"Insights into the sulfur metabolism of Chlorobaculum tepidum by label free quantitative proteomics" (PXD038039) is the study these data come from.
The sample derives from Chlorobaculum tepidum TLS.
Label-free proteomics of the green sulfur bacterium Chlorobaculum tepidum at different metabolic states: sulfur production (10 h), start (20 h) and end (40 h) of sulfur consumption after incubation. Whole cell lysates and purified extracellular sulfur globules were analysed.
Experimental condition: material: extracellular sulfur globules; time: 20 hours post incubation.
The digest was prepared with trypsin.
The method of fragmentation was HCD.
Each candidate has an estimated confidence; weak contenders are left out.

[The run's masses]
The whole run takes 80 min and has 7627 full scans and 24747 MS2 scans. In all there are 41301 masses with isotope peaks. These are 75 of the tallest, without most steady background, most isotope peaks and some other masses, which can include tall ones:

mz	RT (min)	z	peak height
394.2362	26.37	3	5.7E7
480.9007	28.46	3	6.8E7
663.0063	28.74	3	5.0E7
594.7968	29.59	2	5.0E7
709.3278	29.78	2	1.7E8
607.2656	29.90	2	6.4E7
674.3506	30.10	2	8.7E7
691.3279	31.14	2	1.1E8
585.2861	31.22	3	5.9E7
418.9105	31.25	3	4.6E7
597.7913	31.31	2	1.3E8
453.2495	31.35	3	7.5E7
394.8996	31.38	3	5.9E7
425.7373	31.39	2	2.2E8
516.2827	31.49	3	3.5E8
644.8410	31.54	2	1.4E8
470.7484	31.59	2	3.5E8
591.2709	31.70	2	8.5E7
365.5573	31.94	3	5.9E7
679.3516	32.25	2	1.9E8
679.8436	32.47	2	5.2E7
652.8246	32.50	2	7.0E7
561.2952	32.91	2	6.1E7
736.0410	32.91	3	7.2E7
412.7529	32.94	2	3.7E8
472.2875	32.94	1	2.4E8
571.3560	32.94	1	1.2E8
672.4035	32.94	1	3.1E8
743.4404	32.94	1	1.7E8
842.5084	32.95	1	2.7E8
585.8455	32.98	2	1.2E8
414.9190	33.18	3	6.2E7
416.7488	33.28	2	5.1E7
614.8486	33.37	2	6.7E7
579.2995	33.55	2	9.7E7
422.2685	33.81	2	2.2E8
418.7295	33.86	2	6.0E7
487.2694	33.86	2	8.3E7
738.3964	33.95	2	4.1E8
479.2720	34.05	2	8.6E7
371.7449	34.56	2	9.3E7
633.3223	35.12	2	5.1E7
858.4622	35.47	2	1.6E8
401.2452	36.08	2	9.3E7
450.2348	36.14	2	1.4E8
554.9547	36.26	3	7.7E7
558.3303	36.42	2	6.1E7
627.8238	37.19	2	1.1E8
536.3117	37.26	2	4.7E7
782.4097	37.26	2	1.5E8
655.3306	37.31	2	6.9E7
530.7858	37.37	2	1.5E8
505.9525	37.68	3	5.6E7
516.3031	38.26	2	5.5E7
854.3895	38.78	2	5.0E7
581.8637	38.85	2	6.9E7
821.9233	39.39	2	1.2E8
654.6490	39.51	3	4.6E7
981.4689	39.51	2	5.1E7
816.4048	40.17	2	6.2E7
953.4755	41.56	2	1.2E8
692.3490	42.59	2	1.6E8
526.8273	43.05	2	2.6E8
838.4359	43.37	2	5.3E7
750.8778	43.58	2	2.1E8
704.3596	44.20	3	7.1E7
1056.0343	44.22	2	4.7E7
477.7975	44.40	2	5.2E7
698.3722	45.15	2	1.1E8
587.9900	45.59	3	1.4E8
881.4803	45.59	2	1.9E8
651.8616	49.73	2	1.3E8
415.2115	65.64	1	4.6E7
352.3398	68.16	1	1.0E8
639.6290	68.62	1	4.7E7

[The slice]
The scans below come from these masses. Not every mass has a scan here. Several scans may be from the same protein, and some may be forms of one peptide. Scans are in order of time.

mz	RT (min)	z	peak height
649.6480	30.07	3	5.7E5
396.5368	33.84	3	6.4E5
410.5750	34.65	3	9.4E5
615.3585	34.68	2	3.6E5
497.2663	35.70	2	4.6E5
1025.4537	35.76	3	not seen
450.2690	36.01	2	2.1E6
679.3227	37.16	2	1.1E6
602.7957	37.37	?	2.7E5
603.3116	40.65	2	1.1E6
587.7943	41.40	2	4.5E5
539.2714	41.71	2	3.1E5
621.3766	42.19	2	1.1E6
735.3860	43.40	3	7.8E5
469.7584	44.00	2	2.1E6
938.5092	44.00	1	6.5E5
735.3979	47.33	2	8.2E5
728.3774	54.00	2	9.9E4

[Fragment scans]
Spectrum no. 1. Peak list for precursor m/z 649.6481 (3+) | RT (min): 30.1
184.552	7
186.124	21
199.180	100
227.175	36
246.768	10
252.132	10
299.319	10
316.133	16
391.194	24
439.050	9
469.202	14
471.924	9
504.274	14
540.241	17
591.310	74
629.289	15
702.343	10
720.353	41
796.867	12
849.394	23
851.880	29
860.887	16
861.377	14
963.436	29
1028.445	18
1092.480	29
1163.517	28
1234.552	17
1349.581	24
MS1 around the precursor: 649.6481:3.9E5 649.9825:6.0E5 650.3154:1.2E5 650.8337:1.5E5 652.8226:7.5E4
Fragment assignments: 186.124 is int. GK | 199.180 is a2 | 227.175 is b2 | 391.194 is y3 | 504.274 is y4 | 591.310 is y5 | 702.343 is y6-H2O | 720.353 is y6 | 849.394 is y7 | 851.880 is y16-H2O 2+ | 860.887 is y16 2+ | 963.436 is y8 | 1092.480 is y9 | 1163.517 is y10 | 1234.552 is y11 | 1349.581 is y12
Suggested sequence: LIEGGKDAAENEESLTDR (99%)
From: DUF4404 domain-containing protein (CT0403, Q8KFC4)

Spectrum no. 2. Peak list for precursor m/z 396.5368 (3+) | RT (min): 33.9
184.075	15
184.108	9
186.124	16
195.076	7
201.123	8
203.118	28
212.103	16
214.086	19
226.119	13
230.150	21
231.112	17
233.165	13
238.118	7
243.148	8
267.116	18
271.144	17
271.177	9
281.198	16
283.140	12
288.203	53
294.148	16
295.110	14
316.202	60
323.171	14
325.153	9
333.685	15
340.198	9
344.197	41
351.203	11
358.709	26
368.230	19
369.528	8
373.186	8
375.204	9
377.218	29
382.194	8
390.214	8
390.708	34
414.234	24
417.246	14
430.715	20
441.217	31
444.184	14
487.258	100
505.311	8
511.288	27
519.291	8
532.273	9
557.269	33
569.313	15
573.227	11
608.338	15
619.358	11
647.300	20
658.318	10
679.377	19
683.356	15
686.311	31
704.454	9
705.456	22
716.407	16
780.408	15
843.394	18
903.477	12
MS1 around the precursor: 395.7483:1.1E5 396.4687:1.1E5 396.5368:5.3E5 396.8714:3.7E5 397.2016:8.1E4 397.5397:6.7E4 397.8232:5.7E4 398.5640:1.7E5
Fragment assignments: 230.150 is y2-CH4SO | 231.112 is b2-CH4SO | 267.116 is a2 | 294.148 is y2 | 295.110 is b2 | 344.197 is b3-CH4SO | 358.709 is y6-CH4SO 2+ | 375.204 is prec-CH4SO 3+ | 377.218 is y3-CH4SO | 382.194 is y6-NH3 2+ | 390.708 is y6 2+ | 441.217 is y3 | 505.311 is y4-CH4SO | 569.313 is y4 | 619.358 is y5-CH4SO | 683.356 is y5 | 716.407 is y6-CH4SO | 780.408 is y6
Suggested sequence: M[Oxidation]FLPNKFM[Oxidation]K (90%)
From: Sulfide-quinone reductase, putative (CT0117, Q8KG51)

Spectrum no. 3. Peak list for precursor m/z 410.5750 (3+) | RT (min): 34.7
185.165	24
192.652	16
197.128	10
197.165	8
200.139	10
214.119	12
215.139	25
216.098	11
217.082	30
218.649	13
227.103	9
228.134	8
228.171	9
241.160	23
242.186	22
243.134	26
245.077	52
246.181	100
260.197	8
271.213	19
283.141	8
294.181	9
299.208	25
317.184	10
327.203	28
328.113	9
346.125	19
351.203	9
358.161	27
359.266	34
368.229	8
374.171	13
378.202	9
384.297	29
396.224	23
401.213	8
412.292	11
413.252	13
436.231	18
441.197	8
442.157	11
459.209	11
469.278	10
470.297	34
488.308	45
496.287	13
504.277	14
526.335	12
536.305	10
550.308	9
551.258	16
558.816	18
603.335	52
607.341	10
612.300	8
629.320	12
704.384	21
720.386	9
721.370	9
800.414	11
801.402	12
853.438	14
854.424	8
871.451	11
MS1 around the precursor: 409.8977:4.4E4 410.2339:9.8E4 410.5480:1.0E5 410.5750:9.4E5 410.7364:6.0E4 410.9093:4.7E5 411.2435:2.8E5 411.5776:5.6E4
Fragment assignments: 200.139 is int. IN-CO | 215.139 is int. EL-CO | 216.098 is int. NT | 217.082 is int. TD | 228.134 is int. IN | 228.171 is y2-H2O | 242.186 is b2 | 243.134 is int. EL | 245.077 is int. DE | 246.181 is y2 | 271.213 is a3 | 299.208 is b3 | 328.113 is int. TDE-H2O | 346.125 is int. TDE | 358.161 is int. DEL | 359.266 is y3 | 384.297 is a4 | 412.292 is b4 | 413.252 is int. KGIN | 436.231 is b8 2+ | 459.209 is int. TDEL | 470.297 is y4-H2O | 488.308 is y4 | 526.335 is b5 | 550.308 is y10-NH3 2+ | 558.816 is y10 2+ | 603.335 is y5 | 704.384 is y6 | 800.414 is y7-H2O | 801.402 is y7-NH3 | 853.438 is b8-H2O | 854.424 is b8-NH3 | 871.451 is b8
Suggested sequence: LKGINTDELVK (99%)
From: Outer membrane lipoprotein Blc (CT1096, Q8KDF4)

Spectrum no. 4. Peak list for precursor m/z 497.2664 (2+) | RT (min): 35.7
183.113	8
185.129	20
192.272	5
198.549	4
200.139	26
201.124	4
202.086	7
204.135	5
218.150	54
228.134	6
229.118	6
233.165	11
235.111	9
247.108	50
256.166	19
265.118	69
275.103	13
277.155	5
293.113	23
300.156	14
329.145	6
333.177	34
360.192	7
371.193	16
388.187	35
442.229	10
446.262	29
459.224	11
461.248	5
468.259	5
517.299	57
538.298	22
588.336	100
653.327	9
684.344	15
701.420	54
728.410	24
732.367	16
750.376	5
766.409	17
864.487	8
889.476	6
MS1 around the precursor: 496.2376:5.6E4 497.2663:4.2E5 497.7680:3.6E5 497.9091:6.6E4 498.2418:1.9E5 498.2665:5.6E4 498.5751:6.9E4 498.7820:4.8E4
Fragment assignments: 185.129 is int. LA | 200.139 is y2-H2O | 201.124 is y2-NH3 | 218.150 is y2 | 229.118 is int. LD | 256.166 is int. LAA | 265.118 is a2 | 275.103 is b2-H2O | 277.155 is int. YL | 293.113 is b2 | 300.156 is int. ALD | 333.177 is y3 | 371.193 is int. AALD | 388.187 is b3-H2O | 446.262 is y4 | 459.224 is b4-H2O | 517.299 is y5 | 588.336 is y6 | 701.420 is y7 | 864.487 is y8
Suggested sequence: EYLAALDAK (99%)
From: Pseudouridine synthase (rsuA, Q8KF53)

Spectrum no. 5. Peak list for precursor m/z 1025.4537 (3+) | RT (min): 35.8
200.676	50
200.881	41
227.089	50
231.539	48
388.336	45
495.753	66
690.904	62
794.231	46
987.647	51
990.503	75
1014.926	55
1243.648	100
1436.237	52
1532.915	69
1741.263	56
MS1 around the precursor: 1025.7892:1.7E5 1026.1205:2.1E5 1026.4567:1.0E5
Fragment assignments: 495.753 is y8 2+ | 990.503 is y8 | 1243.648 is y11
Suggested sequence: TNM[Oxidation]DEFAM[Oxidation]GSSNENSAIGPVPNPYDKTR (60%); none of these (40%)
From: Glutamyl-tRNA(Gln) amidotransferase subunit A (gatA, Q8KFQ4), if the peptide is right

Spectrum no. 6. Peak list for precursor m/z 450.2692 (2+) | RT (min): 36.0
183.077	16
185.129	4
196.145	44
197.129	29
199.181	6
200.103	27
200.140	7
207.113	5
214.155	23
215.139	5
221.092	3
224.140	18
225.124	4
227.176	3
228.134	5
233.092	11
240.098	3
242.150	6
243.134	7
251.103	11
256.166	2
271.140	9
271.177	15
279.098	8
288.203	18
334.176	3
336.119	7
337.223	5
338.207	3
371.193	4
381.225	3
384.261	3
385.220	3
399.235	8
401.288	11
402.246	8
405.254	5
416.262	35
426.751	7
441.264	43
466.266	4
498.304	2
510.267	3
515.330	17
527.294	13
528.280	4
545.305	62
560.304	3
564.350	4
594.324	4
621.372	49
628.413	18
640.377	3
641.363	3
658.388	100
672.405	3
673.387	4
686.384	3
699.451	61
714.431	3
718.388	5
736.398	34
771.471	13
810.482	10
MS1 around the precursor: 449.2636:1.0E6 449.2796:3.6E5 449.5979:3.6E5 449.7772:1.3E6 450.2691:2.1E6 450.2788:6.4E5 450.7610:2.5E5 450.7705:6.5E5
Fragment assignments: 199.181 is int. LL-CO | 214.155 is a2 | 215.139 is int. LE-CO | 224.140 is b2-H2O | 225.124 is b2-NH3 | 227.176 is int. LL | 242.150 is b2 | 243.134 is int. LE | 271.177 is y2-NH3 | 288.203 is y2 | 337.223 is b3-H2O | 338.207 is b3-NH3 | 371.193 is int. LEQ | 399.235 is y3-NH3 | 416.262 is y3 | 441.264 is prec-H2O 2+ | 466.266 is b4-H2O | 527.294 is y4-H2O | 528.280 is y4-NH3 | 545.305 is y4 | 594.324 is b5-H2O | 640.377 is y5-H2O | 641.363 is y5-NH3 | 658.388 is y5 | 771.471 is y6
Suggested sequence: QLLEQLR (99%)
From: Outer membrane lipoprotein Blc (CT1096, Q8KDF4)
Likely also present: YDGYLLR, 2+, precursor 450.23. Ions: 279.098 is b2 | 336.119 is b3 | 401.288 is y3 | 564.350 is y4 | 621.372 is y5 | 736.398 is y6

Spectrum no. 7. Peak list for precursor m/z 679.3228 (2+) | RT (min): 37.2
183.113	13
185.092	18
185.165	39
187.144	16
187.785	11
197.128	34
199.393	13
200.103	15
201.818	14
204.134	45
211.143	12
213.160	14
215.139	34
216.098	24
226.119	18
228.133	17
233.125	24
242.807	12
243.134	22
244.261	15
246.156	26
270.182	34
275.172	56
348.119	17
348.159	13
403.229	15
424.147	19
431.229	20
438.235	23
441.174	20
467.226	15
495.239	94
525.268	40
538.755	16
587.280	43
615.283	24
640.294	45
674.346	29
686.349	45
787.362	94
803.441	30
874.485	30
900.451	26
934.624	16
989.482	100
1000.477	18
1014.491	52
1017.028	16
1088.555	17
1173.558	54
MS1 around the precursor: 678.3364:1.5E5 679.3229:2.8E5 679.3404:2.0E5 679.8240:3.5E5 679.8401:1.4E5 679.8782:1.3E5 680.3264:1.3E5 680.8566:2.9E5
Fragment assignments: 204.134 is y2 | 216.098 is b3 | 275.172 is y3 | 438.235 is y4 | 441.174 is b5-NH3 | 525.268 is y5 | 640.294 is y6 | 787.362 is y7 | 900.451 is y8 | 1014.491 is y9
Suggested sequence: SGAQNLFDSYAGK (99%)
From: Cysteine--tRNA ligase (cysS, Q8KAK2)

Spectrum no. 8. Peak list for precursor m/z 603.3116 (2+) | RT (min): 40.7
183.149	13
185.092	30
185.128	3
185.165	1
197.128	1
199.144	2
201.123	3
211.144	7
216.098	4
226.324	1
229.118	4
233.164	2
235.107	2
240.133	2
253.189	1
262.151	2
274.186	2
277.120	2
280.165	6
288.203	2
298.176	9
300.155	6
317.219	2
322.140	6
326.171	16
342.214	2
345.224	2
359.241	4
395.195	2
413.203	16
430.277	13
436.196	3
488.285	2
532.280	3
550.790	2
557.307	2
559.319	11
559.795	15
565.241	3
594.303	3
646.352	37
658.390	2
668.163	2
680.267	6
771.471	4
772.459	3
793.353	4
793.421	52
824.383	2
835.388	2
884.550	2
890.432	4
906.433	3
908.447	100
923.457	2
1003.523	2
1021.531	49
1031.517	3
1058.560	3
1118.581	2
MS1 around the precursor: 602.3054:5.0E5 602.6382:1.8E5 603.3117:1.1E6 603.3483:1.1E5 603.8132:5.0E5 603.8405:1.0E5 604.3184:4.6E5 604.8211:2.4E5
Fragment assignments: 183.149 is int. PL-CO | 185.092 is b2 | 185.128 is int. AI | 201.123 is int. LD-CO | 211.144 is int. PL | 229.118 is int. LD | 235.107 is int. FS | 280.165 is y5 2+ | 288.203 is y2 | 298.176 is b3 | 326.171 is int. PLD | 342.214 is y3-NH3 | 359.241 is y3 | 395.195 is b4-H2O | 413.203 is b4 | 430.277 is y4 | 550.790 is y10-H2O 2+ | 559.319 is y5 | 559.795 is y10 2+ | 594.303 is prec-H2O 2+ | 646.352 is y6 | 793.421 is y7 | 890.432 is y8-H2O | 908.447 is y8 | 1003.523 is y9-H2O | 1021.531 is y9 | 1118.581 is y10
Suggested sequence: SPLDFSEAAIR (99%)
From: Cysteine--tRNA ligase (cysS, Q8KAK2)
Likely also present: TGYLINGAVGLK, 2+, precursor 603.35. Ions: 317.219 is y3 | 322.140 is b3 | 658.390 is y7 | 771.471 is y8

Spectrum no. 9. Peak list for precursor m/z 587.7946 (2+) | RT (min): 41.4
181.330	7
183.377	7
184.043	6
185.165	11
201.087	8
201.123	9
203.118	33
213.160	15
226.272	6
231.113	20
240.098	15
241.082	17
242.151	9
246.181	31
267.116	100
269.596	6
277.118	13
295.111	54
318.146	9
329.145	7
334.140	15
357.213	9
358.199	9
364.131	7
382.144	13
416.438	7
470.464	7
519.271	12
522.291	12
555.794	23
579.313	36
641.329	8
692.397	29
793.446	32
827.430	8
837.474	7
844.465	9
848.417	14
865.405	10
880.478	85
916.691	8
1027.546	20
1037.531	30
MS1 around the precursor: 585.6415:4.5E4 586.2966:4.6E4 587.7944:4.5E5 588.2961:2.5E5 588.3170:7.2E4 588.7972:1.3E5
Fragment assignments: 231.113 is b2-CH4SO | 246.181 is y2 | 267.116 is a2 | 277.118 is int. FE | 295.111 is b2 | 318.146 is b3-CH4SO | 334.140 is int. GFE | 357.213 is y3-H2O | 358.199 is y3-NH3 | 364.131 is b3-H2O | 382.144 is b3 | 522.291 is y4 | 555.794 is prec-CH4SO 2+ | 579.313 is y5 | 692.397 is y6 | 793.446 is y7 | 865.405 is b8-CH4SO | 880.478 is y8 | 1027.546 is y9
Suggested sequence: M[Oxidation]FSTLGFEVK (99%)
From: Pseudouridine synthase (rsuA, Q8KF53)

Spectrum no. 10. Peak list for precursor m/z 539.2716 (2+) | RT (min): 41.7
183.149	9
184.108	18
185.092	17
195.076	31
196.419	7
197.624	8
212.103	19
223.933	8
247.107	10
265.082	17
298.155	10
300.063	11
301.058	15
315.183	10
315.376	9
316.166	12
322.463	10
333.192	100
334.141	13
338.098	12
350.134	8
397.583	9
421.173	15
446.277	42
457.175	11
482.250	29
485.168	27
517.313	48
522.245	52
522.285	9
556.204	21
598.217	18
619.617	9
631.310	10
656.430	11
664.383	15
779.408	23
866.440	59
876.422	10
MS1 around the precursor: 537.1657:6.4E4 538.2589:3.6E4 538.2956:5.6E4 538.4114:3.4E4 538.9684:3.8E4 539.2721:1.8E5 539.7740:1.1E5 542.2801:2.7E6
Fragment assignments: 184.108 is a2 | 185.092 is int. PS | 195.076 is b2-NH3 | 212.103 is b2 | 315.183 is y2-H2O | 316.166 is y2-NH3 | 333.192 is y2 | 334.141 is int. DFA | 350.134 is int. SDF | 421.173 is int. SDFA | 446.277 is y3 | 482.250 is y8 2+ | 517.313 is y4 | 631.310 is int. PSDFAL | 664.383 is y5 | 779.408 is y6 | 866.440 is y7
Suggested sequence: NPSDFALWK (99%)
From: Cysteine--tRNA ligase (cysS, Q8KAK2)

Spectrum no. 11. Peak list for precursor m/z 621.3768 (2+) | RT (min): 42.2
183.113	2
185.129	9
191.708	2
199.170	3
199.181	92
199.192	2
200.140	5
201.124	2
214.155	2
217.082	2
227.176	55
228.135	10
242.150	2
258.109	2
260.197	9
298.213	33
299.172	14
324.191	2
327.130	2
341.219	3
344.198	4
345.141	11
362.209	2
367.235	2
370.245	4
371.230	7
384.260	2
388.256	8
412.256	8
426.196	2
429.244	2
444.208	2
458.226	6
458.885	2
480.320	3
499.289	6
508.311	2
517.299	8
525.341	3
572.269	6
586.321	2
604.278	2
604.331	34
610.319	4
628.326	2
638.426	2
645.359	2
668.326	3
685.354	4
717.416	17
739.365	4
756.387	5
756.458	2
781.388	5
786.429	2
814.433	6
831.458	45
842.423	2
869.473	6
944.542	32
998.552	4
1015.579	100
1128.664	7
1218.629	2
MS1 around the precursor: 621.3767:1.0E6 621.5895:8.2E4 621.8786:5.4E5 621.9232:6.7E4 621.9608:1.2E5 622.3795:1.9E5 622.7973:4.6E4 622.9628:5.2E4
Fragment assignments: 183.113 is int. IS-H2O | 185.129 is int. IA | 199.181 is a2 | 200.140 is int. LN-CO | 201.124 is int. IS | 214.155 is int. QI-CO | 217.082 is int. SE | 227.176 is b2 | 228.135 is int. LN | 242.150 is int. QI | 258.109 is int. EQ | 260.197 is y2 | 298.213 is b3 | 299.172 is int. ALN | 327.130 is int. SEQ-H2O | 341.219 is int. LNI | 345.141 is int. SEQ | 370.245 is y3-H2O | 371.230 is y3-NH3 | 388.256 is y3 | 412.256 is int. IALN | 444.208 is int. NISE | 458.226 is int. ISEQ | 499.289 is y4-H2O | 508.311 is b5-NH3 | 517.299 is y4 | 525.341 is b5 | 586.321 is y5-H2O | 604.331 is y5 | 638.426 is b6 | 717.416 is y6 | 814.433 is y7-NH3 | 831.458 is y7 | 944.542 is y8 | 998.552 is y9-NH3 | 1015.579 is y9 | 1128.664 is y10
Suggested sequence: IIALNISEQIK (99%)
From: Sulfide-quinone reductase, putative (CT0117, Q8KG51)

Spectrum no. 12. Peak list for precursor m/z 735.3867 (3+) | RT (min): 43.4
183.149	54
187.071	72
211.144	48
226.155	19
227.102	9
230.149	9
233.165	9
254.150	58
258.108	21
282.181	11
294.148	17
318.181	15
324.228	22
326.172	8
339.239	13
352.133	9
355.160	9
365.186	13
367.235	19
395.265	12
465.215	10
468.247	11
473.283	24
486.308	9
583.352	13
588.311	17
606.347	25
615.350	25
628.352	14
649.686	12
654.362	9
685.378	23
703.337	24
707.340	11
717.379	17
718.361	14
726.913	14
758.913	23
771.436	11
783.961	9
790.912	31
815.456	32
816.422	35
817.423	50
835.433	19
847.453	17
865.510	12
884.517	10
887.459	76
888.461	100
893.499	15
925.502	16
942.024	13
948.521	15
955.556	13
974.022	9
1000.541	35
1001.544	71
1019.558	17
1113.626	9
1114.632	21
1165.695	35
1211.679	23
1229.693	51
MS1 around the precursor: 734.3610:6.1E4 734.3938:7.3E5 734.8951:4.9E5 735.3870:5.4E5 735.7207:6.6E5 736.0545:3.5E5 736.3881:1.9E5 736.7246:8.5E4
Fragment assignments: 183.149 is int. PI-CO | 187.071 is b2 | 211.144 is int. PI | 230.149 is y2-CH4SO | 254.150 is int. PGV | 258.108 is b3 | 282.181 is int. PIA | 294.148 is y2 | 318.181 is int. LFG | 352.133 is int. FGM[Oxidation] | 355.160 is b4 | 365.186 is y3 | 367.235 is int. PGVL | 395.265 is int. PIAI | 465.215 is int. LFGM[Oxidation] | 583.352 is y11-CH4SO 2+ | 606.347 is y11-H2O 2+ | 615.350 is y11 2+ | 649.686 is y18 3+ | 685.378 is y13-CH4SO 2+ | 707.340 is y6 | 717.379 is y13 2+ | 758.913 is y14-CH4SO 2+ | 771.436 is y7-CH4SO | 790.912 is y14 2+ | 815.456 is y15-CH4SO 2+ | 817.423 is y7-H2O | 835.433 is y7 | 847.453 is y15 2+ | 884.517 is y8-CH4SO | 893.499 is y17-CH4SO 2+ | 925.502 is y17 2+ | 942.024 is y18-CH4SO 2+ | 948.521 is y8 | 955.556 is y9-CH4SO | 974.022 is y18 2+ | 1000.541 is y19-H2O 2+ | 1001.544 is y9-H2O | 1019.558 is y9 | 1114.632 is y10-H2O | 1165.695 is y11-CH4SO | 1211.679 is y11-H2O | 1229.693 is y11
Suggested sequence: GEAPGVLFGM[Oxidation]PIAIKDNIAM[Oxidation]K (99%)
From: Glutamyl-tRNA(Gln) amidotransferase subunit A (gatA, Q8KFQ4)
Likely also present: AGEPLLALDDAVQR, 2+, precursor 734.39. Ions: 468.247 is b5 | 473.283 is y4 | 588.311 is y5 | 703.337 is y6 | 816.422 is y7 | 887.459 is y8 | 1113.626 is y10

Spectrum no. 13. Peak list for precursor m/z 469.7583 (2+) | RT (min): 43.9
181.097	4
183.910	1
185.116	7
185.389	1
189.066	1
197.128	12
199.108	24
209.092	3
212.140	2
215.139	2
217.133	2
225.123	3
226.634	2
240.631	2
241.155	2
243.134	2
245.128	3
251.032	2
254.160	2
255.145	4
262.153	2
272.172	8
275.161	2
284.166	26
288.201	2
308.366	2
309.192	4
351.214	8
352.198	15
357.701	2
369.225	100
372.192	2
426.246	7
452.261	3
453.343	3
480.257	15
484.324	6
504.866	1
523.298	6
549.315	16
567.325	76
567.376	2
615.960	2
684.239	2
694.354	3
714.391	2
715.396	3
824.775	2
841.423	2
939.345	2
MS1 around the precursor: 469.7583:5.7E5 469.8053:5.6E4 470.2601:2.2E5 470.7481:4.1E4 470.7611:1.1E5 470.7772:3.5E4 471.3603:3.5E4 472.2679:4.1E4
Fragment assignments: 181.097 is int. PT-H2O | 197.128 is a2 | 199.108 is int. PT | 217.133 is int. FP-CO | 225.123 is b2 | 226.634 is y4-H2O 2+ | 245.128 is int. FP | 254.160 is y2-H2O | 255.145 is y2-NH3 | 272.172 is y2 | 275.161 is y5-H2O 2+ | 284.166 is y5 2+ | 351.214 is y3-H2O | 352.198 is y3-NH3 | 357.701 is y6 2+ | 369.225 is y3 | 372.192 is b3 | 452.261 is y4-H2O | 549.315 is y5-H2O | 567.325 is y5 | 714.391 is y6
Suggested sequence: [Gln->pyro-Glu]-QIFPTPPR (99%)
From: Sulfide-quinone reductase, putative (CT0117, Q8KG51)

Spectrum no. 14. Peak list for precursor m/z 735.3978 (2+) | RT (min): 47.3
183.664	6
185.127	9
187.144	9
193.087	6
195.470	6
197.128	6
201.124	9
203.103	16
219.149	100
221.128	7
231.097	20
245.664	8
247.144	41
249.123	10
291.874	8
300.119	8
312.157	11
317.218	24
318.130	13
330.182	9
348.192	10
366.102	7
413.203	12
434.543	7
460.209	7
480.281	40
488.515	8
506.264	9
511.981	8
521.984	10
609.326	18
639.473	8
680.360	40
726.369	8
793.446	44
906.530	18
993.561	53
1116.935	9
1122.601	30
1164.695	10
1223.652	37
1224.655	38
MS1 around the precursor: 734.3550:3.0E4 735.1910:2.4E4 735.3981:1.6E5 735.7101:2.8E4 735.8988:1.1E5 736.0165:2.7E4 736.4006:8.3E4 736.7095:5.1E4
Fragment assignments: 185.127 is int. LA | 201.124 is int. SL | 203.103 is int. TE-CO | 219.149 is a2 | 221.128 is int. FT-CO | 231.097 is int. TE | 247.144 is b2 | 249.123 is int. FT | 300.119 is int. TES-H2O | 317.218 is y3 | 318.130 is int. TES | 330.182 is b3-H2O | 348.192 is b3 | 480.281 is y4 | 609.326 is y5 | 680.360 is y6 | 793.446 is y7 | 906.530 is y8 | 993.561 is y9 | 1122.601 is y10 | 1223.652 is y11 | 1224.655 is y11 M+1
Suggested sequence: VFTESLLAEYGIK (99%)
From: Sulfide-quinone reductase, putative (CT0117, Q8KG51)

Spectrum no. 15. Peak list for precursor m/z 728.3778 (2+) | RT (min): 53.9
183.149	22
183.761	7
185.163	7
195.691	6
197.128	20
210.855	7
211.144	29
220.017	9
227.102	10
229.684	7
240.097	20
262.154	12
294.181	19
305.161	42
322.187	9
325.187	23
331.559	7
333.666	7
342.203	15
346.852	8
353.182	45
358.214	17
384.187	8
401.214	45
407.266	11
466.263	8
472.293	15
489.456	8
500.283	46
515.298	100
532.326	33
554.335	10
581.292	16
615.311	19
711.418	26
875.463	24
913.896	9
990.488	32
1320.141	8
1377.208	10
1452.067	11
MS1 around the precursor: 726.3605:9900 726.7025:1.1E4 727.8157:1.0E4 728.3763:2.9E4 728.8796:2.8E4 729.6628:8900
Fragment assignments: 240.097 is b2 | 325.187 is a3 | 342.203 is int. ILD | 353.182 is b3 | 384.187 is y3-NH3 | 401.214 is y3 | 466.263 is b4 | 500.283 is y4 | 581.292 is b5 | 615.311 is y5 | 875.463 is y7 | 990.488 is y8
Suggested sequence: [Gln->pyro-Glu]-QQILDFIDVPER (99%)
From: Pseudouridine synthase (rsuA, Q8KF53)

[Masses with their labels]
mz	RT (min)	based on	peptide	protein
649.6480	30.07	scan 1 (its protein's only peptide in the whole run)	LIEGGKDAAENEESLTDR	DUF4404 domain-containing protein (Q8KFC4) (rests on one peptide)
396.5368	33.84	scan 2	M[Oxidation]FLPNKFM[Oxidation]K	Sulfide-quinone reductase, putative (Q8KG51)
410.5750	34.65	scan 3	LKGINTDELVK	Outer membrane lipoprotein Blc (Q8KDF4)
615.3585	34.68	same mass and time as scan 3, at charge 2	LKGINTDELVK	Outer membrane lipoprotein Blc (Q8KDF4)
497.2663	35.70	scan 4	EYLAALDAK	rsuA
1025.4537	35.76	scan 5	TNM[Oxidation]DEFAM[Oxidation]GSSNENSAIGPVPNPYDKTR (uncertain)	gatA, if the peptide is right
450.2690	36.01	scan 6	QLLEQLR	Outer membrane lipoprotein Blc (Q8KDF4)
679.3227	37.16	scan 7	SGAQNLFDSYAGK	cysS
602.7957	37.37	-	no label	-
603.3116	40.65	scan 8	SPLDFSEAAIR	cysS
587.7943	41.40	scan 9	M[Oxidation]FSTLGFEVK	rsuA
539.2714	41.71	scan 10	NPSDFALWK	cysS
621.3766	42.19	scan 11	IIALNISEQIK	Sulfide-quinone reductase, putative (Q8KG51)
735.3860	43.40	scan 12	GEAPGVLFGM[Oxidation]PIAIKDNIAM[Oxidation]K	gatA
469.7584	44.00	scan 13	[Gln->pyro-Glu]-QIFPTPPR	Sulfide-quinone reductase, putative (Q8KG51)
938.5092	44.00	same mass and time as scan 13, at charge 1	[Gln->pyro-Glu]-QIFPTPPR	Sulfide-quinone reductase, putative (Q8KG51)
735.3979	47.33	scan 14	VFTESLLAEYGIK	Sulfide-quinone reductase, putative (Q8KG51)
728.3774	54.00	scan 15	[Gln->pyro-Glu]-QQILDFIDVPER	rsuA

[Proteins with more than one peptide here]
- Scans 2, 11, 13 and 14: 4 peptides of Sulfide-quinone reductase, putative (CT0117, Q8KG51). These scans cover residues 235-247, 304-312, 366-373 and 384-394 of its 485 residues.
- Scans 3 and 6: 2 peptides of Outer membrane lipoprotein Blc (CT1096, Q8KDF4). These scans cover residues 140-157 of its 161 residues.
- Scans 4, 9 and 15: 3 peptides of Pseudouridine synthase (rsuA, Q8KF53). These scans cover residues 93-104, 141-149 and 200-209 of its 247 residues.
- Scans 7, 8 and 10: 3 peptides of Cysteine--tRNA ligase (cysS, Q8KAK2). These scans cover residues 193-201, 317-327 and 401-413 of its 487 residues.